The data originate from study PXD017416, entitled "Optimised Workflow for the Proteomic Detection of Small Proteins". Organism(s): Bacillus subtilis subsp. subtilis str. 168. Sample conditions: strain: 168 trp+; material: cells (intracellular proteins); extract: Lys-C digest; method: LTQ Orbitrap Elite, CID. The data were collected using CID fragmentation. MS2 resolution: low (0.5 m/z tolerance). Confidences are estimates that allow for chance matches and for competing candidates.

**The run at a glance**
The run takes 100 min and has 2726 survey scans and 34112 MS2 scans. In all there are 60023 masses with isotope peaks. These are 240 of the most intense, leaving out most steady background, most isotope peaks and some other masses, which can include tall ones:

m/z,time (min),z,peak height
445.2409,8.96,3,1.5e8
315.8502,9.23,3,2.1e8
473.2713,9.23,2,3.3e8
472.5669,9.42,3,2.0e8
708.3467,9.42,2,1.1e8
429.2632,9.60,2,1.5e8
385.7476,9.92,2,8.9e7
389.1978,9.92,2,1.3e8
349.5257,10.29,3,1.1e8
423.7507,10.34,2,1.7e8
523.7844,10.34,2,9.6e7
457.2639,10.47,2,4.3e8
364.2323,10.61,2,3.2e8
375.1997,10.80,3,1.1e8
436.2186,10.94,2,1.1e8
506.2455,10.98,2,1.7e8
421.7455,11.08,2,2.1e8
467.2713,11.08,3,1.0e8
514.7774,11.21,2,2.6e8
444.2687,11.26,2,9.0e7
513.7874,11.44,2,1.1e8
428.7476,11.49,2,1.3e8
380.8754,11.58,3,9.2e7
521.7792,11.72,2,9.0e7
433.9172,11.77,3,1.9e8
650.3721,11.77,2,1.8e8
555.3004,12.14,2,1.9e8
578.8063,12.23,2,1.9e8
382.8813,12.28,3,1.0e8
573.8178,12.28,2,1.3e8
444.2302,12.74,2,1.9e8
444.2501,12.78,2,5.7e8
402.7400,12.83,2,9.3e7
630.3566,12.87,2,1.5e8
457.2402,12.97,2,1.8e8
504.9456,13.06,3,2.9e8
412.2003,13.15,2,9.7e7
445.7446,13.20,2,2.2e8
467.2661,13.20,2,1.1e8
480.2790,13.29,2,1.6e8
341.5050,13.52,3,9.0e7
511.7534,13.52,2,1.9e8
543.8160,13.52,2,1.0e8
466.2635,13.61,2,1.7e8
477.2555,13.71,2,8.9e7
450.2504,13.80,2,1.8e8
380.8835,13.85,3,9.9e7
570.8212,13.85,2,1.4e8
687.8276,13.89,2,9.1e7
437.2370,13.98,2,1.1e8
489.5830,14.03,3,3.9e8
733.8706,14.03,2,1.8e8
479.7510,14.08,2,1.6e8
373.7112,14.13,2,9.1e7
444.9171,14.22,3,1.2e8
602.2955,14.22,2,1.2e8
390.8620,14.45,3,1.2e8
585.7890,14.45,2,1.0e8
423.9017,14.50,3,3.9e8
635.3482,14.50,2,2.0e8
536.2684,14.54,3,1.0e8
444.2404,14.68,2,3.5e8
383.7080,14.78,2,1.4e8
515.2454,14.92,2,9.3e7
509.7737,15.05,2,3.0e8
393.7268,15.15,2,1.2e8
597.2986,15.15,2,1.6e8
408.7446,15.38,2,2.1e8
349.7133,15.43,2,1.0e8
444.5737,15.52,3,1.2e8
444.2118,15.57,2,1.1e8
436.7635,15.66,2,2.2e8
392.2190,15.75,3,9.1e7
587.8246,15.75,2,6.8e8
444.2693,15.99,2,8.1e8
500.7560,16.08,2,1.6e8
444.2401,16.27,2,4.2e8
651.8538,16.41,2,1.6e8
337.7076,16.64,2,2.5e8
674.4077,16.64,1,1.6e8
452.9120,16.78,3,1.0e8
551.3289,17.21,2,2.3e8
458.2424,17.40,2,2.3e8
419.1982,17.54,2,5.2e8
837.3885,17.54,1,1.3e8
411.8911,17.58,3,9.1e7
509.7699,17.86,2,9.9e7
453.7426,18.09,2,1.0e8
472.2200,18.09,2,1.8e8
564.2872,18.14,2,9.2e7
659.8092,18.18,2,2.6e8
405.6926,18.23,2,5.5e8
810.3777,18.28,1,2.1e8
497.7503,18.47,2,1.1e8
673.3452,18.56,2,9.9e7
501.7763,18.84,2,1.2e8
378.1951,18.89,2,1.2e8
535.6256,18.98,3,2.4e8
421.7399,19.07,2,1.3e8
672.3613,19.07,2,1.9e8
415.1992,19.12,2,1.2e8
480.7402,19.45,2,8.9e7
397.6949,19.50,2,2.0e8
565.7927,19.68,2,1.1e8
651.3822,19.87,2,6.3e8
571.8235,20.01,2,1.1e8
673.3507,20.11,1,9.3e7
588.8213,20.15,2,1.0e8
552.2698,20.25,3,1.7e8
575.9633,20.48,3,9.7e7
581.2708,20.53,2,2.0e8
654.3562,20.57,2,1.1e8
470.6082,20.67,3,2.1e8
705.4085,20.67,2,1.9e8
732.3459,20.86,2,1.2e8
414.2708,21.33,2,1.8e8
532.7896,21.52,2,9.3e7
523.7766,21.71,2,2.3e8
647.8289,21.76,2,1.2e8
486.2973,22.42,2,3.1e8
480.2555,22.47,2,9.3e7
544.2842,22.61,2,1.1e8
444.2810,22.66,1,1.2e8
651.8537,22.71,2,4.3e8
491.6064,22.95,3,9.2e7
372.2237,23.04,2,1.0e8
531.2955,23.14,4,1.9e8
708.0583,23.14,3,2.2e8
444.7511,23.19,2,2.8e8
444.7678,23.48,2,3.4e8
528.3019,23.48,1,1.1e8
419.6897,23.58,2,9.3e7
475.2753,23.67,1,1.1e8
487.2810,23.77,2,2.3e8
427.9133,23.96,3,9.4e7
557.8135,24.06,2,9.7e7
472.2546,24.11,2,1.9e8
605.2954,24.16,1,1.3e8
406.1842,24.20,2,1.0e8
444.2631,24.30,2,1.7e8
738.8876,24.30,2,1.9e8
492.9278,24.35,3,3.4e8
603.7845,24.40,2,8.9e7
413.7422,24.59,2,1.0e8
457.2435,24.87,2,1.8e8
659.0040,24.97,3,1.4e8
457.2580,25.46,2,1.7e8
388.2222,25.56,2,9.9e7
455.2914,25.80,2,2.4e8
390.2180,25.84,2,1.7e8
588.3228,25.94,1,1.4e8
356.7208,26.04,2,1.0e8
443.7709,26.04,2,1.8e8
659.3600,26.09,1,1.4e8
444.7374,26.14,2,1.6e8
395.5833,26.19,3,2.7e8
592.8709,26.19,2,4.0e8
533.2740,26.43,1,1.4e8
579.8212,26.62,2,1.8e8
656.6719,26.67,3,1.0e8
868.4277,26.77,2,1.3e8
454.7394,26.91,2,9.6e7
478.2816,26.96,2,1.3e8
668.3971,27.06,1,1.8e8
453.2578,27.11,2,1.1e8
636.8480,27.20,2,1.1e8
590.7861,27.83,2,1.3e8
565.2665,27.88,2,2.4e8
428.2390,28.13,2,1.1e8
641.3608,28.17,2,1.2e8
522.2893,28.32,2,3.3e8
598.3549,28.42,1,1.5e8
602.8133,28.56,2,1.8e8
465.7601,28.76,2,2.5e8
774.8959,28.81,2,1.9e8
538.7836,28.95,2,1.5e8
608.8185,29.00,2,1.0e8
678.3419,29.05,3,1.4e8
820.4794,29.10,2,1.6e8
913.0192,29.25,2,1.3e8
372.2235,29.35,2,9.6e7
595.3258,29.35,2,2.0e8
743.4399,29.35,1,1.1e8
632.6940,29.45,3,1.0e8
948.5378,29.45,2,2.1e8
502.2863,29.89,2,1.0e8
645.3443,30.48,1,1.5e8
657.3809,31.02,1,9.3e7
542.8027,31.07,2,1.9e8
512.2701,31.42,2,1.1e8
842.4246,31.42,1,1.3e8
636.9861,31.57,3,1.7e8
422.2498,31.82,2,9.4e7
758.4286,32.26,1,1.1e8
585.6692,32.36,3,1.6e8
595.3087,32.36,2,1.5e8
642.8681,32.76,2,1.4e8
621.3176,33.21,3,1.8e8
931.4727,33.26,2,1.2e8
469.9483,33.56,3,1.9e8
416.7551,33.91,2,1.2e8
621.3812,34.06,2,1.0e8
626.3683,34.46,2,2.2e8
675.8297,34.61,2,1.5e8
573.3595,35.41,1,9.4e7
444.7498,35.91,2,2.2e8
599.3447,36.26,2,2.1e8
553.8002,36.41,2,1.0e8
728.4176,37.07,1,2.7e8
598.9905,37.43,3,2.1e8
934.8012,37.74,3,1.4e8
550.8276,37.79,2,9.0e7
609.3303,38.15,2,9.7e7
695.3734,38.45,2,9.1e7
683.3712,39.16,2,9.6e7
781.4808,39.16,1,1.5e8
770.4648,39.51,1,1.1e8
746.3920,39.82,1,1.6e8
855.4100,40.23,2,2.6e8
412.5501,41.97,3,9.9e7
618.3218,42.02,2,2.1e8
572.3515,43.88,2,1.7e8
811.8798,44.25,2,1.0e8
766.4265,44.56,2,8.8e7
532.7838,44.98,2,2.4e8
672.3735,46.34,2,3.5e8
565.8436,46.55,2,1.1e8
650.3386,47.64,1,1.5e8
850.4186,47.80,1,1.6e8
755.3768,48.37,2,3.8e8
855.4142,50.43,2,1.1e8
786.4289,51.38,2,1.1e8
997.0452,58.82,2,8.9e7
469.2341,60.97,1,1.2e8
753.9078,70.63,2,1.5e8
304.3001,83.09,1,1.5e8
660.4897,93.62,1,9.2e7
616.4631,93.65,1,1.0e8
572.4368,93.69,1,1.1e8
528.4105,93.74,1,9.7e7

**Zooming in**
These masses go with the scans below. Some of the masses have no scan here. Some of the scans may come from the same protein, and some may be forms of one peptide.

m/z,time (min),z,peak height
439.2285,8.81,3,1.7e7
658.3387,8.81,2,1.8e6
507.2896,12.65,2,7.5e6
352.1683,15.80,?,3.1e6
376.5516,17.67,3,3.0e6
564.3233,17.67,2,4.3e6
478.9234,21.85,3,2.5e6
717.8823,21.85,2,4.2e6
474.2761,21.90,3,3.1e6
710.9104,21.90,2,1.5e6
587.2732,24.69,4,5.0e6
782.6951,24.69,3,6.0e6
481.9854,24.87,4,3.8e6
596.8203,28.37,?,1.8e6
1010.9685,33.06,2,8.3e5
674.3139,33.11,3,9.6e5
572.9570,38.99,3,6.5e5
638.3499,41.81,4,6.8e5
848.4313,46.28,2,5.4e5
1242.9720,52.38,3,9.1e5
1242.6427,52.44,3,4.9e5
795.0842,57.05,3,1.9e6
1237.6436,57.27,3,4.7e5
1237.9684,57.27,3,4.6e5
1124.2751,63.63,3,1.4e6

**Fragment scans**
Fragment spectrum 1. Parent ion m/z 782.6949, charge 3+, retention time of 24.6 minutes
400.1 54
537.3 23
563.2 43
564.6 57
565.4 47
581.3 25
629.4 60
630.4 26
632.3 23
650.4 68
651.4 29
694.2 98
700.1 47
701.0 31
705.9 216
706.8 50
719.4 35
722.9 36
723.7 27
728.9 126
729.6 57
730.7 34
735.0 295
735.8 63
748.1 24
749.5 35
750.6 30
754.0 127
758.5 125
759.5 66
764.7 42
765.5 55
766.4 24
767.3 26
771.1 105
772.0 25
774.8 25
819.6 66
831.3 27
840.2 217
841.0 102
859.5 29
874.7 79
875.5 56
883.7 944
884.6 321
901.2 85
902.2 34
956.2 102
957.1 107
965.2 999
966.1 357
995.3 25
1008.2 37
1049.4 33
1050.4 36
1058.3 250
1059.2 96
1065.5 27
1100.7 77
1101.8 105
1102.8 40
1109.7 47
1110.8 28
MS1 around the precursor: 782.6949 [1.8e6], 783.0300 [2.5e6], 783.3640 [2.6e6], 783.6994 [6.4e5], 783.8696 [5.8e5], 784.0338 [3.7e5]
Shortlist:
#1 SGSWYSYEEERLGQGRENAK	99%
Annotation:
- b4-H2O, 400.1
- b5-H2O, 563.2
- b5, 581.3
- y12++, 694.2
- y17+++, 705.9
- y18+++, 735.0
- y19+++, 754.0
- y13++, 758.5
- b7, 831.3
- y14++, 840.2
- y8, 859.5
- y15++, 883.7
- y16-H2O++, 956.2
- y16++, 965.2
- y17++, 1058.3
- y18++, 1101.8

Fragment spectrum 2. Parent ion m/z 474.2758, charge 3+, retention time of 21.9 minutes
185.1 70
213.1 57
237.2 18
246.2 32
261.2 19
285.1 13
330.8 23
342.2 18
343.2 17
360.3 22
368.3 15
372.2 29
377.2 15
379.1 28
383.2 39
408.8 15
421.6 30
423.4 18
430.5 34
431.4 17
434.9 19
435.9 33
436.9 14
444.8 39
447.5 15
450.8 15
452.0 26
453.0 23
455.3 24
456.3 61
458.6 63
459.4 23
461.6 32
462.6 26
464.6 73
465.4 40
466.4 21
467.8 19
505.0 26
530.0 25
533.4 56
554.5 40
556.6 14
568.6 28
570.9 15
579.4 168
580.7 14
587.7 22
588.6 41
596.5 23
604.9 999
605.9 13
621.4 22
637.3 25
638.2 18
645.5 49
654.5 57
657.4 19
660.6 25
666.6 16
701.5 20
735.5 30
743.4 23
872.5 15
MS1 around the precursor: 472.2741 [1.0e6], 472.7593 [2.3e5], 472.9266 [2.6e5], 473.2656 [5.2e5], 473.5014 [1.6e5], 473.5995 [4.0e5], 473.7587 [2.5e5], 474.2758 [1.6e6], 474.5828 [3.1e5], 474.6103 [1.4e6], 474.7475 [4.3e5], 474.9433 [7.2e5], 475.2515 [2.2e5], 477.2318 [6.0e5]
Shortlist:
#1 LVTVHQPISAEVK	99%
Annotation:
- a2, 185.1
- b2, 213.1
- y2, 246.2
- y7++, 372.2
- b8++, 444.8
- y5, 533.4
- y10++, 554.5
- b11-H2O++, 579.4
- b11++, 588.6
- y11++, 604.9
- y12++, 654.5
- y7, 743.4

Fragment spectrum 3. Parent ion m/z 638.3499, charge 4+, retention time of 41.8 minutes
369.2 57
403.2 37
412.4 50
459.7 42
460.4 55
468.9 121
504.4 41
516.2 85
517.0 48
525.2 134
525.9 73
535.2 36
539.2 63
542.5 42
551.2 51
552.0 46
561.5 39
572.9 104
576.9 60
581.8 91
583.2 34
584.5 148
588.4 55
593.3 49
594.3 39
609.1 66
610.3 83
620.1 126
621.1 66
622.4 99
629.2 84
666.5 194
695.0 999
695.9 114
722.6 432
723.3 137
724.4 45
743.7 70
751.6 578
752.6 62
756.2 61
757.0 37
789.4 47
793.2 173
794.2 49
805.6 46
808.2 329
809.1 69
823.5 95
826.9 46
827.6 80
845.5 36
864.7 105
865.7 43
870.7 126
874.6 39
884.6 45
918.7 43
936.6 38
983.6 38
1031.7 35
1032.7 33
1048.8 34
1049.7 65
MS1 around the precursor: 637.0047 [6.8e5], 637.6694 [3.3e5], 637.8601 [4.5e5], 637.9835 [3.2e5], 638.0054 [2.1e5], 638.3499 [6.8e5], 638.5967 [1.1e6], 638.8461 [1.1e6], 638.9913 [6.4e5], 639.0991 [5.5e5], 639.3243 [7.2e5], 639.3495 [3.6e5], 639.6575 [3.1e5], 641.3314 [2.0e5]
Shortlist:
#1 QGVTPGLAVILIGDDPASHSYVRGK	90%
Annotation:
- b4-NH3, 369.2
- b10++, 468.9
- b12-H2O++, 572.9
- b12++, 581.8
- b13++, 610.3
- y5, 622.4
- y12++, 666.5
- y13++, 695.0
- y21+++, 722.6
- y14++, 751.6
- y15++, 808.2
- b9, 823.5
- y16++, 864.7
- b10, 936.6
- b11, 1049.7

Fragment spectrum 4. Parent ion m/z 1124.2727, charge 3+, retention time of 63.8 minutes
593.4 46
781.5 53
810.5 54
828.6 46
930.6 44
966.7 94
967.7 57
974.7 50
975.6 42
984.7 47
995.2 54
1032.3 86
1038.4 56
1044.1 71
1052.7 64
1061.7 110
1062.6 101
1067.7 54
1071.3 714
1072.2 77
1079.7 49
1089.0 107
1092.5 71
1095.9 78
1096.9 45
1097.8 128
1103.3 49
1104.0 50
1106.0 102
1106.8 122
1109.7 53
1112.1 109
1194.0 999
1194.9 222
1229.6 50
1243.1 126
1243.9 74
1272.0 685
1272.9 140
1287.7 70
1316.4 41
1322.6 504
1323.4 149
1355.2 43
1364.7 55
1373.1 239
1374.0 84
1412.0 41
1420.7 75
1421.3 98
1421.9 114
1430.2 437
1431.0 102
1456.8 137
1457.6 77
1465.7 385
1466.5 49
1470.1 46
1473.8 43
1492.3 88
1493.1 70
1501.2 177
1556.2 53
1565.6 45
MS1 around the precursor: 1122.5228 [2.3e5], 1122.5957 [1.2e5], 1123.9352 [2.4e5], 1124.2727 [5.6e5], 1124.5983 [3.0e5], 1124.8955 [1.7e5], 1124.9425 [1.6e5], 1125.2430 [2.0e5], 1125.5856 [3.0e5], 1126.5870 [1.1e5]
Shortlist:
#1 GIAQAANTTGVPVIFGIVTTENIEQ(+0.98)AIERAGTK	50%
#2 GIAQAANTTGVPVIFGIVTTEN(+0.98)IEQAIERAGTK	15%
#3 GIAQAANTTGVPVIFGIVTTENIEQAIERAGTK via the M+1 peak	15%
Annotation (top candidate):
- y9, 974.7
- b11, 984.7
- y22++, 1194.0
- y23++, 1243.9
- y24++, 1272.0
- y25++, 1322.6
- y26++, 1373.1
- y27-H2O++, 1421.3
- y27++, 1430.2
- y28-H2O++, 1456.8
- y28++, 1465.7
- y29-H2O++, 1492.3
- y29++, 1501.2
- y30++, 1565.6

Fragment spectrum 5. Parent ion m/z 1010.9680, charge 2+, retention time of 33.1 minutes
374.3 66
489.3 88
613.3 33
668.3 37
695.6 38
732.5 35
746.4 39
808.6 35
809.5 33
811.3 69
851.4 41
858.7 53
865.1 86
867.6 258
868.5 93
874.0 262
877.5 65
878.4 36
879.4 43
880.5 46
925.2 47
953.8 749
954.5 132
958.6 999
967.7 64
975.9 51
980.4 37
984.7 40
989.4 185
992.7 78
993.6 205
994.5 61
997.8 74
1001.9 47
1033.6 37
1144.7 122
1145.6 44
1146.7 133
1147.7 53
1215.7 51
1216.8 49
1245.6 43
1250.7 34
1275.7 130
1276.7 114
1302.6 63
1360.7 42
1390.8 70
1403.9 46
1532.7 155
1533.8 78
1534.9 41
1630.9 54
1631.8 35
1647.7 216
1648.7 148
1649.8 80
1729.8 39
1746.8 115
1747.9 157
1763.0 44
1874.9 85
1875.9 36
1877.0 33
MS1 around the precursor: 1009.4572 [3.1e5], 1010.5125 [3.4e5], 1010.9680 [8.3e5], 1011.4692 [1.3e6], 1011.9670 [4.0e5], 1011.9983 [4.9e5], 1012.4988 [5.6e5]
Shortlist:
#1 N(+0.98)GDITEDELRASTEDVQK	90%
Annotation:
- y3, 374.3
- y4, 489.3
- b6-H2O, 613.3
- b7, 746.4
- b16-H2O++, 865.1
- y15++, 867.6
- b16++, 874.0
- y8, 877.5
- y8 isotope, 878.4
- y16++, 925.2
- y17++, 953.8
- y9, 1033.6
- b10, 1144.7
- b10 isotope, 1145.6
- y10, 1146.7
- y10 isotope, 1147.7
- b11, 1215.7
- b11 isotope, 1216.8
- y11, 1275.7
- y11 isotope, 1276.7
- b12, 1302.6
- y12, 1390.8
- b14, 1532.7
- b14 isotope, 1533.8
- b15-NH3, 1630.9
- b15-NH3 isotope, 1631.8
- b15, 1647.7
- b15 isotope, 1648.7
- b16-NH3, 1729.8
- b16, 1746.8
- b17, 1874.9
- b17 isotope, 1875.9

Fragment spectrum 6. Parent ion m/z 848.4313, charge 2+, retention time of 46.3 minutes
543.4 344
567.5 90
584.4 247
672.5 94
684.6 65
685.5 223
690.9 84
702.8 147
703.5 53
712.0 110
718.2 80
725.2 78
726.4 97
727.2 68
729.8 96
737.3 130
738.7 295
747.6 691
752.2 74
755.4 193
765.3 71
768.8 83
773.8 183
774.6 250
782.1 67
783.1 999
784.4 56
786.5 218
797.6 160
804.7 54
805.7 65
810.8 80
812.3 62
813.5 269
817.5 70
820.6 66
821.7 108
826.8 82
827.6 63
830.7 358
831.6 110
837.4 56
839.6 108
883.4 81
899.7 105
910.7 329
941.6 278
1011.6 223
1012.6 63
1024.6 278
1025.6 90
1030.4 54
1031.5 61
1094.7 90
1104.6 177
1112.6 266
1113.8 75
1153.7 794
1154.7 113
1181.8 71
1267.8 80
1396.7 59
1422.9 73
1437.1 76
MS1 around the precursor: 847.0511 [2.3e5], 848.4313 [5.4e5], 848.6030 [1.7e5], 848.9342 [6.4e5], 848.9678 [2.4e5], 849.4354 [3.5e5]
Shortlist:
#1 VTVEYYGAQTPLNQL	99%
Annotation:
- y5-NH3, 567.5
- y5, 584.4
- y6, 685.5
- b6-H2O, 737.3
- b6, 755.4
- a7, 784.4
- b7, 812.3
- y7, 813.5
- prec-H2O++, 839.6
- b8, 883.4
- y9, 941.6
- b9, 1011.6
- b9 isotope, 1012.6
- y10, 1104.6
- b10, 1112.6
- b10 isotope, 1113.8
- y11, 1267.8
- y12, 1396.7

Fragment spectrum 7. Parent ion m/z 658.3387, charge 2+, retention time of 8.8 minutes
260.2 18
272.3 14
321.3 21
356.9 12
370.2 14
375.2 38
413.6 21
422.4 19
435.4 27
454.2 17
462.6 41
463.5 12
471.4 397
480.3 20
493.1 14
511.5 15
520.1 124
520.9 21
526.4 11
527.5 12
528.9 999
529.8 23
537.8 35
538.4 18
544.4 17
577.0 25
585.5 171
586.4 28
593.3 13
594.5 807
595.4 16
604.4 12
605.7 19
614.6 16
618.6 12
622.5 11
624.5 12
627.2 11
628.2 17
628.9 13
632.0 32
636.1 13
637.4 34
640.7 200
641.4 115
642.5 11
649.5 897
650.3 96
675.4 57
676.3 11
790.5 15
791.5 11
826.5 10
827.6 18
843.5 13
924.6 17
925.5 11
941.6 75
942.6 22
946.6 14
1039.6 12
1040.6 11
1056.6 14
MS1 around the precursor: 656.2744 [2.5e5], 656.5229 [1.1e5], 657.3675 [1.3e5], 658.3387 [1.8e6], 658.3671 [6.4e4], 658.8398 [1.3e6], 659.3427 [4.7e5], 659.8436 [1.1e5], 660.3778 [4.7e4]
Shortlist:
#1 NVRRDANDDLK	99%
Annotation:
- b5++, 321.3
- y3, 375.2
- b8++, 471.4
- b9-H2O++ or b9-NH3++, 520.1
- b9++, 528.9
- b10++, 585.5
- b5, 641.4
- b5 isotope, 642.5
- prec-H2O++, 649.5
- y6, 675.4
- y6 isotope, 676.3
- b8, 941.6
- b8 isotope, 942.6

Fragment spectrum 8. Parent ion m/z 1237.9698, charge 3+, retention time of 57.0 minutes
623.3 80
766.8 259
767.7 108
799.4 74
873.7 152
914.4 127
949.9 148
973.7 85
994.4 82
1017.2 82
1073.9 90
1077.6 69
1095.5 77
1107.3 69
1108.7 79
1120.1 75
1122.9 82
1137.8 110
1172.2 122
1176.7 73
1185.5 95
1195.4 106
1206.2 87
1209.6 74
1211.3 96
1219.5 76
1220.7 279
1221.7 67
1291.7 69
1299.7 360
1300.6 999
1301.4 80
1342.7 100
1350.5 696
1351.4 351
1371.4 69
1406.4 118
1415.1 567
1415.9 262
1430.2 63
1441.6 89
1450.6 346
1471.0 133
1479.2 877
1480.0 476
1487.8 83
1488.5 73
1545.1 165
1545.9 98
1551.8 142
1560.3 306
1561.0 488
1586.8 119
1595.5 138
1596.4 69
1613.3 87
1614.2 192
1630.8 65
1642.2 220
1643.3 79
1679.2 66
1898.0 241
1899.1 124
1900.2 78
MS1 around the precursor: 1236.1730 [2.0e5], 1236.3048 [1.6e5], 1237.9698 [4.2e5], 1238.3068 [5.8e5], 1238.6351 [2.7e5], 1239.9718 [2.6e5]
Shortlist:
#1 VTVEYYGAQTPLN(+0.98)Q(+0.98)LSSINVPEARMLVITPYDK	25%
#2 VTVEYYGAQ(+0.98)TPLNQLSSINVPEARMLVITPYDK via the M+1 peak	15%
#3 VTVEYYGAQTPLNQLSSIN(+0.98)VPEARMLVITPYDK via the M+1 peak	15%
#4 VTVEYYGAQTPLN(+0.98)QLSSIN(+0.98)VPEARMLVITPYDK	15%
Annotation (top candidate):
- y5, 623.3
- y15++, 873.7
- y17++, 973.7
- b9-NH3, 994.4
- y18++, 1017.2
- y19++, 1073.9
- b11, 1209.6
- y23-H2O++, 1291.7
- y23++, 1300.6
- y25-H2O++, 1406.4
- y25++, 1415.1
- b26-H2O++, 1430.2
- y26++, 1450.6
- y27++, 1479.2
- b28++, 1545.1
- y28-H2O++, 1551.8
- y28++, 1561.0
- b29-H2O++, 1586.8
- y29++, 1642.2

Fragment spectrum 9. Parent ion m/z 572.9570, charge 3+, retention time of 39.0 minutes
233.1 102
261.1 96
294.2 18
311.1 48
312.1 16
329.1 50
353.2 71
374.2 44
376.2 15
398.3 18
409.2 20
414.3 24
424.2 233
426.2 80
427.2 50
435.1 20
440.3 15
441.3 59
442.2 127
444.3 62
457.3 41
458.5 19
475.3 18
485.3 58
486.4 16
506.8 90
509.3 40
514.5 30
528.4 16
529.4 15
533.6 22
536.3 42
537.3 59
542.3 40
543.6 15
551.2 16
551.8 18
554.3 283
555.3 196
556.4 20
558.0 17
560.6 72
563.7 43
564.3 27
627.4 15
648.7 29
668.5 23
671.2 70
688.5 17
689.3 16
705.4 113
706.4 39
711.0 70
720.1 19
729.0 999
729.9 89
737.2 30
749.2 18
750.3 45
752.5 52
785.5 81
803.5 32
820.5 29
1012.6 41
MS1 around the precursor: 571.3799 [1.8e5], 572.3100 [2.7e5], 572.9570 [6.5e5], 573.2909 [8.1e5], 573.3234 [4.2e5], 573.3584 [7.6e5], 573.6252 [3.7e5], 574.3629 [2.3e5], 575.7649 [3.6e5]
Shortlist:
#1 FIDAEHALDPVYAQK	99%
Annotation:
- a2, 233.1
- b2, 261.1
- y3-NH3, 329.1
- y6++, 353.2
- y11+++, 424.2
- y12-H2O+++ or y12-NH3+++, 442.2
- b9++, 506.8
- y4, 509.3
- y6, 705.4
- y6 isotope, 706.4
- y13++, 729.0
- y14++, 785.5
- y7, 820.5
- b9, 1012.6

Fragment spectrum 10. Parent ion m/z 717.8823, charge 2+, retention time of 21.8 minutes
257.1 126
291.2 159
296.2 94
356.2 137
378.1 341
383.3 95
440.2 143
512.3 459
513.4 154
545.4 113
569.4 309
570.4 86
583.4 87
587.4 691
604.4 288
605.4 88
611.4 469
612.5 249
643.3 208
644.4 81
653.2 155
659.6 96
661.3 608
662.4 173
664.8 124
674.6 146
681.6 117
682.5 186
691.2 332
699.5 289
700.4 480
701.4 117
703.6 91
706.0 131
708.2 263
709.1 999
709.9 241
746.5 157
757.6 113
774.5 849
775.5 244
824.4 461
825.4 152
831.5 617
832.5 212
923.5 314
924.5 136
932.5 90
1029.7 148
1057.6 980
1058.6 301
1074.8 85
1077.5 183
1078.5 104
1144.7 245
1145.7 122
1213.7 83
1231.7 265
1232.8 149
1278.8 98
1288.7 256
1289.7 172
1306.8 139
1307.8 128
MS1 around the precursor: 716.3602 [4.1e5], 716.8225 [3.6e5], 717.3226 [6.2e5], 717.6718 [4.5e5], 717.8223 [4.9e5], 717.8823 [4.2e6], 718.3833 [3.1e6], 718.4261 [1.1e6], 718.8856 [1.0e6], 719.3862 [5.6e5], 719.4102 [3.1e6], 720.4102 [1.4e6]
Shortlist:
#1 RIIEVYGPESSGK	99%
Annotation:
- y3, 291.2
- y4, 378.1
- b3, 383.3
- b4, 512.3
- b4 isotope, 513.4
- y11++ or a5, 583.4
- y6, 604.4
- y6 isotope, 605.4
- b5, 611.4
- b5 isotope, 612.5
- y7-H2O, 643.3
- y7-H2O isotope, 644.4
- y7, 661.3
- y7 isotope, 662.4
- prec-H2O++, 709.1
- b6, 774.5
- b6 isotope, 775.5
- y8, 824.4
- y8 isotope, 825.4
- b7, 831.5
- b7 isotope, 832.5
- y9, 923.5
- y9 isotope, 924.5
- a9, 1029.7
- b9, 1057.6
- b9 isotope, 1058.6
- b10, 1144.7
- b10 isotope, 1145.7
- b11-H2O, 1213.7
- b11, 1231.7
- b11 isotope, 1232.8
- y12, 1278.8
- b12, 1288.7
- b12 isotope, 1289.7

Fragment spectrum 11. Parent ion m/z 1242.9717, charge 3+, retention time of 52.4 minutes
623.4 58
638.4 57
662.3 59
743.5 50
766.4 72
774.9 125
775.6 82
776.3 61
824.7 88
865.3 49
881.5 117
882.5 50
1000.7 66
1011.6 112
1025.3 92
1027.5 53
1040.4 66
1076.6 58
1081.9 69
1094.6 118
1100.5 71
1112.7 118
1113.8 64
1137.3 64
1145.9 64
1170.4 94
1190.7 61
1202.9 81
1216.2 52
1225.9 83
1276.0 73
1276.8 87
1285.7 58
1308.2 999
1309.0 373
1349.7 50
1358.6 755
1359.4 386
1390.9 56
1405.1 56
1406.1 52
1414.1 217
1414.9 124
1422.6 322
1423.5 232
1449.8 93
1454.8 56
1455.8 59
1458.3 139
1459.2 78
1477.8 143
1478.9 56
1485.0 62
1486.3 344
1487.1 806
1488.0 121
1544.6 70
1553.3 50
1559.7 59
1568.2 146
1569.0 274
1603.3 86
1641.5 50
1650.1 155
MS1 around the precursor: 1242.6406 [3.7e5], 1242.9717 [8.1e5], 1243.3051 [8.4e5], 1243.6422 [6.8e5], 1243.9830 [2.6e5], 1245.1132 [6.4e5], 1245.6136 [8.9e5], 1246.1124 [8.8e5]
Shortlist:
#1 VTVEYYGAQTPLNQ(+0.98)LSSINVPEARM(+15.99)LVITPYDK	35%
#2 VTVEYYGAQTPLNQLSSIN(+0.98)VPEARM(+15.99)LVITPYDK	30%
#3 VTVEYYGAQTPLN(+0.98)QLSSINVPEARM(+15.99)LVITPYDK	25%
Annotation (top candidate):
- y5, 623.4
- y13++, 774.9
- y14++, 824.7
- b8-H2O, 865.3
- y15++, 881.5
- b9, 1011.6
- y18++, 1025.3
- b10-H2O or y29-H2O+++, 1094.6
- b10, 1112.7
- b10 isotope, 1113.8
- y21++ or b22++, 1202.9
- y23++, 1308.2
- y24-H2O++, 1349.7
- y24++, 1358.6
- y25++, 1422.6
- y26++, 1458.3
- y27-H2O++, 1477.8
- y27++, 1487.1
- y28++, 1568.2
- b29++, 1603.3
- y29++, 1650.1

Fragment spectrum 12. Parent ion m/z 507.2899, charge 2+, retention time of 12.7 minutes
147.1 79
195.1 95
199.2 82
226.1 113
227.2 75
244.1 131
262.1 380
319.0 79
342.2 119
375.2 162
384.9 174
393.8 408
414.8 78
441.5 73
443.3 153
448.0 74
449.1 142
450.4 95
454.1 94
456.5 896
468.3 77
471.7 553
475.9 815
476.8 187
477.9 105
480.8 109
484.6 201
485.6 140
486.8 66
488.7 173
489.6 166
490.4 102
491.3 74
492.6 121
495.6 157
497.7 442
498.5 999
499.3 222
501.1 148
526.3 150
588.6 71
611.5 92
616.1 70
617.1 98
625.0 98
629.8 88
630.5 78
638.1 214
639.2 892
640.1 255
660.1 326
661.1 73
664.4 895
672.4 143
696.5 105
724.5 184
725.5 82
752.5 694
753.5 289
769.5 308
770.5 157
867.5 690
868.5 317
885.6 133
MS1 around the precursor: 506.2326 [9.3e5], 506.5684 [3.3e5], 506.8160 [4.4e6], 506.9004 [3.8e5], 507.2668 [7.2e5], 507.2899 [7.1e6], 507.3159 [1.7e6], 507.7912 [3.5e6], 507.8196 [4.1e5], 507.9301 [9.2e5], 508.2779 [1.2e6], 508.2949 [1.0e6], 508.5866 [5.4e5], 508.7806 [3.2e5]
Shortlist:
#1 RANPSLLDK	99%
Annotation:
- y1, 147.1
- y2-H2O, 244.1
- y2, 262.1
- b3, 342.2
- y3, 375.2
- y7++, 393.8
- prec-H2O++, 498.5
- b5, 526.3
- b6, 639.2
- b6 isotope, 640.1
- y6, 672.4
- b7, 752.5
- b7 isotope, 753.5
- b8, 867.5
- b8 isotope, 868.5

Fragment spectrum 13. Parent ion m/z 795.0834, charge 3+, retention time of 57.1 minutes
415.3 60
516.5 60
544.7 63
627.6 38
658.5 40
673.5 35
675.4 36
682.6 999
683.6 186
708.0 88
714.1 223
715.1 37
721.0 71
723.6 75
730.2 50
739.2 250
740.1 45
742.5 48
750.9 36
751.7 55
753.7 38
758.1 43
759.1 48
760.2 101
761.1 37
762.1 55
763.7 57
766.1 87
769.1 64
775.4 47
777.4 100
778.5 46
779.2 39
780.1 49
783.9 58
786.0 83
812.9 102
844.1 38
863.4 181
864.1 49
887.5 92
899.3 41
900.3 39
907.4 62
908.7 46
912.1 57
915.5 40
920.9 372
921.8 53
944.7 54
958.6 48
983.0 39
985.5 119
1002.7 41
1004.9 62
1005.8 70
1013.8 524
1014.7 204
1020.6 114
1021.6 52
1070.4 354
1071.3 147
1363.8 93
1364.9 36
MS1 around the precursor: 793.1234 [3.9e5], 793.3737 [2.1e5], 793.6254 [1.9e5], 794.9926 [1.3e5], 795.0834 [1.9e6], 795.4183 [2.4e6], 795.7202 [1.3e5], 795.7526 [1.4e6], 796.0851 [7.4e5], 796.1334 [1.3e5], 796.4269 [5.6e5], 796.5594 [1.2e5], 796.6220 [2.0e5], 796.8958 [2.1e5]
Shortlist:
#1 MLLGEDTFLPC(+57.02)TPHGIVELLK	99%
Annotation:
- b4, 415.3
- y12++, 682.6
- y19-H2O+++, 708.0
- y19+++, 714.1
- y13++, 739.2
- b7-H2O, 742.5
- y14++, 812.9
- y15++, 863.4
- b8, 907.4
- y8, 908.7
- y16++, 920.9
- y17++, 985.5
- b9-H2O, 1002.7
- y9, 1005.8
- y18++, 1013.8
- b9, 1020.6
- b9 isotope, 1021.6
- y19++, 1070.4
- y12, 1363.8
- y12 isotope, 1364.9

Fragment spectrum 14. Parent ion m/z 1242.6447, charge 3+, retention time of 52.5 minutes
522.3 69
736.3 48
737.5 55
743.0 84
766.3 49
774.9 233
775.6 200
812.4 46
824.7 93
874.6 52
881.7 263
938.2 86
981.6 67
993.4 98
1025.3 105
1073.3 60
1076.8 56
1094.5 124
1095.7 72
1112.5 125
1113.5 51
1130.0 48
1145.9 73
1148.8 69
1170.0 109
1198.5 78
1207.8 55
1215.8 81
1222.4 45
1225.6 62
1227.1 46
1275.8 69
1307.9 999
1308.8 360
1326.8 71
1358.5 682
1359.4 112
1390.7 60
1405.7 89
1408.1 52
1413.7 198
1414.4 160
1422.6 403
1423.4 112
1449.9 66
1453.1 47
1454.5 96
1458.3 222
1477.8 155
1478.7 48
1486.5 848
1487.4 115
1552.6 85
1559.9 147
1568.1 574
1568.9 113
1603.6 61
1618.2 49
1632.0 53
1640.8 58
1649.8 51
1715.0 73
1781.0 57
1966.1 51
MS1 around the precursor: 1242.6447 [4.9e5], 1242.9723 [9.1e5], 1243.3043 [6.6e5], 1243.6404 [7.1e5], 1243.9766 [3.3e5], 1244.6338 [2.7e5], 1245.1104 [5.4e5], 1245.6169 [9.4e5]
Shortlist:
#1 VTVEYYGAQTPLNQLSSINVPEARM(+15.99)LVITPYDK	98%
Annotation:
- y4, 522.3
- y6, 736.3
- b6-H2O, 737.5
- y13++, 774.9
- b7, 812.4
- y14++, 824.7
- y15++, 881.7
- y16++, 938.2
- y17++, 981.6
- b9-H2O, 993.4
- y18++, 1025.3
- b10-H2O, 1094.5
- b10, 1112.5
- b10 isotope, 1113.5
- y20++, 1145.9
- y23++, 1307.9
- y24++, 1358.5
- y25-NH3++ or y25-H2O++, 1413.7
- y25++, 1422.6
- y27++, 1486.5
- b28++, 1552.6
- y28++, 1568.1

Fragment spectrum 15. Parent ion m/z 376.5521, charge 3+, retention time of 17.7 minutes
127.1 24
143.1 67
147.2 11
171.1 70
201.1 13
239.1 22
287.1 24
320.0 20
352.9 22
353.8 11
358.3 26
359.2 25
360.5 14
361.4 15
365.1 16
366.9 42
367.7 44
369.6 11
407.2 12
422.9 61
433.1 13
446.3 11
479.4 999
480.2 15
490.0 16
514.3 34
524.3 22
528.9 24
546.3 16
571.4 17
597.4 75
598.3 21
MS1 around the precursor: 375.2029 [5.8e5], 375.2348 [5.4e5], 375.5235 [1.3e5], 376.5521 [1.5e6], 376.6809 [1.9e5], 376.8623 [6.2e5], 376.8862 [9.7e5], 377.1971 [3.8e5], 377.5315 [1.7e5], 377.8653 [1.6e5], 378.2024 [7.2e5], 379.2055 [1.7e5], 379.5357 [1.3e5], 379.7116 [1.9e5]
Shortlist:
#1 AVIERISPDK	99%
Annotation:
- a2, 143.1
- b2, 171.1
- y6++, 358.3
- y7++, 422.9
- y8++, 479.4
- y9++, 528.9

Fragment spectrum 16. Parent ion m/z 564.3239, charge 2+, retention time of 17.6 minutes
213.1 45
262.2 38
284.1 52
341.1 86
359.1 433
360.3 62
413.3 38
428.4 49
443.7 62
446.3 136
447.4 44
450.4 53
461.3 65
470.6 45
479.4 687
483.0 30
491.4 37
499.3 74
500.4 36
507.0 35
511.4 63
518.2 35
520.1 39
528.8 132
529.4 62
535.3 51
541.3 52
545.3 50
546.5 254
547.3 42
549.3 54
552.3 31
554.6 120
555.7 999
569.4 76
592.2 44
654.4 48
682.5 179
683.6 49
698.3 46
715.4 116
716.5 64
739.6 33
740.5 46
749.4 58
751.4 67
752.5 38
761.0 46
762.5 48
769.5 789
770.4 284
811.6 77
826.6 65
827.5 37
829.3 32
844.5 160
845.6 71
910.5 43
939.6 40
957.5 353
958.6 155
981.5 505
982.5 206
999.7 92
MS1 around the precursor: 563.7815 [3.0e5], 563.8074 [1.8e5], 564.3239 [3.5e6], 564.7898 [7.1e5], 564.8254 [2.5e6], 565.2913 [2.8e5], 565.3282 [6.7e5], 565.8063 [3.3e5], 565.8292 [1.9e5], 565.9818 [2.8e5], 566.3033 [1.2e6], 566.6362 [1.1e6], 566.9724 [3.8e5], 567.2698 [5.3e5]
Shortlist:
#1 AVIERISPDK	99%
Annotation:
- y2, 262.2
- b3, 284.1
- y3, 359.1
- y3 isotope, 360.3
- b4, 413.3
- y4, 446.3
- y4 isotope, 447.4
- y8++, 479.4
- y9++, 528.8
- b5-NH3, 552.3
- prec-H2O++, 555.7
- b5, 569.4
- a6, 654.4
- b6, 682.5
- b6 isotope, 683.6
- y6, 715.4
- y6 isotope, 716.5
- b7-H2O, 751.4
- b7, 769.5
- b7 isotope, 770.4
- y7, 844.5
- y7 isotope, 845.6
- y8-H2O, 939.6
- y8, 957.5
- y8 isotope, 958.6
- b9, 981.5
- b9 isotope, 982.5

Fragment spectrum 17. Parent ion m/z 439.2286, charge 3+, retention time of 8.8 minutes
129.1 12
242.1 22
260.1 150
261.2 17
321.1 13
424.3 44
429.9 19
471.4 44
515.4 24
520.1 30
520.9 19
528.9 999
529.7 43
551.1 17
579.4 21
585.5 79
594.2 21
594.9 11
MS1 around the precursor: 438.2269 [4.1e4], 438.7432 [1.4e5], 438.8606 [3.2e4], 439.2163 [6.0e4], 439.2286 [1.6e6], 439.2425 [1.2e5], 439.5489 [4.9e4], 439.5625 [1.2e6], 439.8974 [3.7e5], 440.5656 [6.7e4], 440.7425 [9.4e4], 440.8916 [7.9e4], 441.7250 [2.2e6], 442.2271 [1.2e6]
Same neutral mass as scan 7, in a different charge state and at about the same time. Shared peaks include scan 7's b8++, b9++ and b10++.
Shortlist:
#1 NVRRDANDDLK	90%
Annotation:
- y2-H2O, 242.1
- y2, 260.1
- b8++, 471.4
- b9++, 528.9
- b10++, 585.5

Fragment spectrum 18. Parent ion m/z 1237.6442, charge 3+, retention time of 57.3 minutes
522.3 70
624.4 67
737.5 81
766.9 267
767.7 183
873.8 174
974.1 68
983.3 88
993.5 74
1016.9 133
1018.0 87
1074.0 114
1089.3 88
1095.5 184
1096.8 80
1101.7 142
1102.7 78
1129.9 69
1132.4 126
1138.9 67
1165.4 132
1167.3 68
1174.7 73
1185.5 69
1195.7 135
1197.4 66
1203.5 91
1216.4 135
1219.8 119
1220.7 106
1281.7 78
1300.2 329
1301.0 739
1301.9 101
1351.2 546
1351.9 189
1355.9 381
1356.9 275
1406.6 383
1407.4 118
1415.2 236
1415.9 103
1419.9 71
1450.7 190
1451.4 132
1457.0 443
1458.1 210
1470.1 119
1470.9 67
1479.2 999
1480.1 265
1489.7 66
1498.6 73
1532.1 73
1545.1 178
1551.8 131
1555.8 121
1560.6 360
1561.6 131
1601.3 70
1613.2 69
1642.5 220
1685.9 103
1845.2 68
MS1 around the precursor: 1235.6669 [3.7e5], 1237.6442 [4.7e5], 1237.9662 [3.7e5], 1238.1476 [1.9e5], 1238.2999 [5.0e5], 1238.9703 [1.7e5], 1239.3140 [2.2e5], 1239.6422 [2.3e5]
Shortlist:
#1 VTVEYYGAQTPLNQLSSIN(+0.98)VPEARMLVITPYDK	50%
#2 VTVEYYGAQTPLNQ(+0.98)LSSINVPEARMLVITPYDK	15%
#3 VTVEYYGAQTPLN(+0.98)QLSSINVPEARMLVITPYDK	10%
Annotation (top candidate):
- y4, 522.3
- y13++, 766.9
- b18++, 983.3
- b9-H2O, 993.5
- y19++, 1074.0
- b10-NH3, 1095.5
- b22++, 1203.5
- y23++, 1300.2
- y24++, 1351.2
- y25++, 1415.2
- y26++, 1450.7
- y27++ or b27-H2O++, 1479.2
- b28++, 1545.1
- y28++, 1560.6

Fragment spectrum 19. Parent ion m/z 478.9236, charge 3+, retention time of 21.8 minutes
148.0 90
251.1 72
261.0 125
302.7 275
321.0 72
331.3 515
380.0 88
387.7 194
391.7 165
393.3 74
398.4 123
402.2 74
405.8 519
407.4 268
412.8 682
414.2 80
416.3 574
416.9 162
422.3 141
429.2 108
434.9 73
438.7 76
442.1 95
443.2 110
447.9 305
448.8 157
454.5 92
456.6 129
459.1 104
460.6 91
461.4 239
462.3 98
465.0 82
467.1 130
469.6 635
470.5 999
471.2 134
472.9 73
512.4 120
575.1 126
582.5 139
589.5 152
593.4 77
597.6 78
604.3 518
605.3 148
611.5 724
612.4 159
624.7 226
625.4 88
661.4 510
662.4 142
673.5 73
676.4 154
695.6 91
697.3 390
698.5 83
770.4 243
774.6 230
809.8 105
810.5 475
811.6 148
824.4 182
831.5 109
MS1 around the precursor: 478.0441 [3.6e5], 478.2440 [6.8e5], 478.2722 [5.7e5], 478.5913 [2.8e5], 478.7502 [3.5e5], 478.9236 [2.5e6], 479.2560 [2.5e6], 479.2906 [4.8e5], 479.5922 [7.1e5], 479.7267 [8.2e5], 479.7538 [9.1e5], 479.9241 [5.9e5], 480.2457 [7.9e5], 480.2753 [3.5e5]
Same neutral mass as scan 10, at another charge and at about the same time. Shared peaks include that scan's b4, b5, b6, b7, y6, y7 and y8.
Shortlist:
#1 RIIEVYGPESSGK	80%
Annotation:
- y6++, 302.7
- y7++, 331.3
- b6++, 387.7
- b7-H2O++, 407.4
- y8++, 412.8
- b7++, 416.3
- b8++, 465.0
- b4, 512.4
- b5-H2O, 593.4
- y6, 604.3
- y6 isotope, 605.3
- b5, 611.5
- b5 isotope, 612.4
- y7, 661.4
- y7 isotope, 662.4
- b6, 774.6
- y8, 824.4
- b7, 831.5

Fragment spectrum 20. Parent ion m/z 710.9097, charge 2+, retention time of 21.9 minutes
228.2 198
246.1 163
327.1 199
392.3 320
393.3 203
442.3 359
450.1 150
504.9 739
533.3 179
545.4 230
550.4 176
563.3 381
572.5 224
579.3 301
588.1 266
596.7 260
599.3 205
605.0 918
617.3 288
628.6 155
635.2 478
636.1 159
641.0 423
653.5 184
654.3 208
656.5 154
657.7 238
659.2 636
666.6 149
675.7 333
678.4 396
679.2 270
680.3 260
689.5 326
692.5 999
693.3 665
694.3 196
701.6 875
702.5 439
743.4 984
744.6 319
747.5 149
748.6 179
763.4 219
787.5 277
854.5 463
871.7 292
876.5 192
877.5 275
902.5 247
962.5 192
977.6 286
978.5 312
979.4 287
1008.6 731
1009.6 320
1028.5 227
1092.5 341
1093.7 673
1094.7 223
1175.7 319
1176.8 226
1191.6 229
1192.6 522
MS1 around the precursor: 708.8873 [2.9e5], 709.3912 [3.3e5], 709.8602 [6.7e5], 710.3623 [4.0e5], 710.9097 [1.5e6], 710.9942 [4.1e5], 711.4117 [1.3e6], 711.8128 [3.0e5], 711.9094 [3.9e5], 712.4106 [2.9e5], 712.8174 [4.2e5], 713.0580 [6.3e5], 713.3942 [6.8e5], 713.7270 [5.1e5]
The same neutral mass as scan 2, in a different charge state and at about the same time. Recurring here: that scan's y2, y5, y7, y11++ and y12++.
Shortlist:
#1 LVTVHQPISAEVK	99%
Annotation:
- y2-H2O, 228.2
- y2, 246.1
- y9++, 504.9
- y5, 533.3
- b5, 550.4
- y11++, 605.0
- y12++, 654.3
- b6, 678.4
- prec-H2O++, 701.6
- y7, 743.4
- y7 isotope, 744.6
- y8, 871.7
- y9, 1008.6
- y9 isotope, 1009.6
- b10-H2O, 1028.5
- b11, 1175.7
- b11 isotope, 1176.8
- y11-NH3, 1191.6

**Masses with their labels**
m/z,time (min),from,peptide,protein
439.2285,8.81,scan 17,NVRRDANDDLK,frr
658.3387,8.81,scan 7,NVRRDANDDLK,frr
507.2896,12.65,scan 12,RANPSLLDK,frr
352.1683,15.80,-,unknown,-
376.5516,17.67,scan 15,AVIERISPDK,folD
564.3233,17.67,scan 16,AVIERISPDK,folD
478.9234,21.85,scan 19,RIIEVYGPESSGK (uncertain),"recA, if the peptide is right"
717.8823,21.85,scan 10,RIIEVYGPESSGK,recA
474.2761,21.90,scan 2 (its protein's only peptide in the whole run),LVTVHQPISAEVK,ureA (rests on one peptide)
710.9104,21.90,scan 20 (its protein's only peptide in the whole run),LVTVHQPISAEVK,ureA (rests on one peptide)
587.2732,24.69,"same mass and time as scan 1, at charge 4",SGSWYSYEEERLGQGRENAK,recA
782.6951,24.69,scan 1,SGSWYSYEEERLGQGRENAK,recA
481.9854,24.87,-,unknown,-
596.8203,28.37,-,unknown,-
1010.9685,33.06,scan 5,N(+0.98)GDITEDELRASTEDVQK,frr
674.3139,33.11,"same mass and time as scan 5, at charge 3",N(+0.98)GDITEDELRASTEDVQK,frr
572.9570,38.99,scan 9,FIDAEHALDPVYAQK,recA
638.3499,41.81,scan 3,QGVTPGLAVILIGDDPASHSYVRGK,folD
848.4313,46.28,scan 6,VTVEYYGAQTPLNQL,frr
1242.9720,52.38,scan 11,VTVEYYGAQTPLNQ(+0.98)LSSINVPEARM(+15.99)LVITPYDK (site uncertain),frr
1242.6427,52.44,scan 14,VTVEYYGAQTPLNQLSSINVPEARM(+15.99)LVITPYDK,frr
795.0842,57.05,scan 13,MLLGEDTFLPC(+57.02)TPHGIVELLK,folD
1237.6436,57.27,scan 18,VTVEYYGAQTPLNQLSSIN(+0.98)VPEARMLVITPYDK (only a guess),"frr, if the peptide is right"
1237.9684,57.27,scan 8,VTVEYYGAQTPLN(+0.98)Q(+0.98)LSSINVPEARMLVITPYDK (only a guess),"frr, if the peptide is right"
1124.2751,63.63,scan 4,GIAQAANTTGVPVIFGIVTTENIEQ(+0.98)AIERAGTK (uncertain),"ribH, if the peptide is right"

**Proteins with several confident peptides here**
- Scans 1, 9 and 10: 3 peptides of Protein RecA (recA, P16971). These scans cover residues 58-70, 90-104 and 285-304 of its 348 residues. Scan 19 may belong here too.
- Scans 3, 13, 15 and 16: 3 peptides of Bifunctional protein FolD (folD, P54382). These scans cover residues 29-53, 108-117 and 130-150 of its 283 residues.
- Scans 5, 6, 7, 11, 12, 14 and 17: 5 peptides of Ribosome-recycling factor (frr, P81101). These scans cover residues 31-72, 130-140 and 145-162 of its 185 residues. Scans 8 and 18 may belong here too.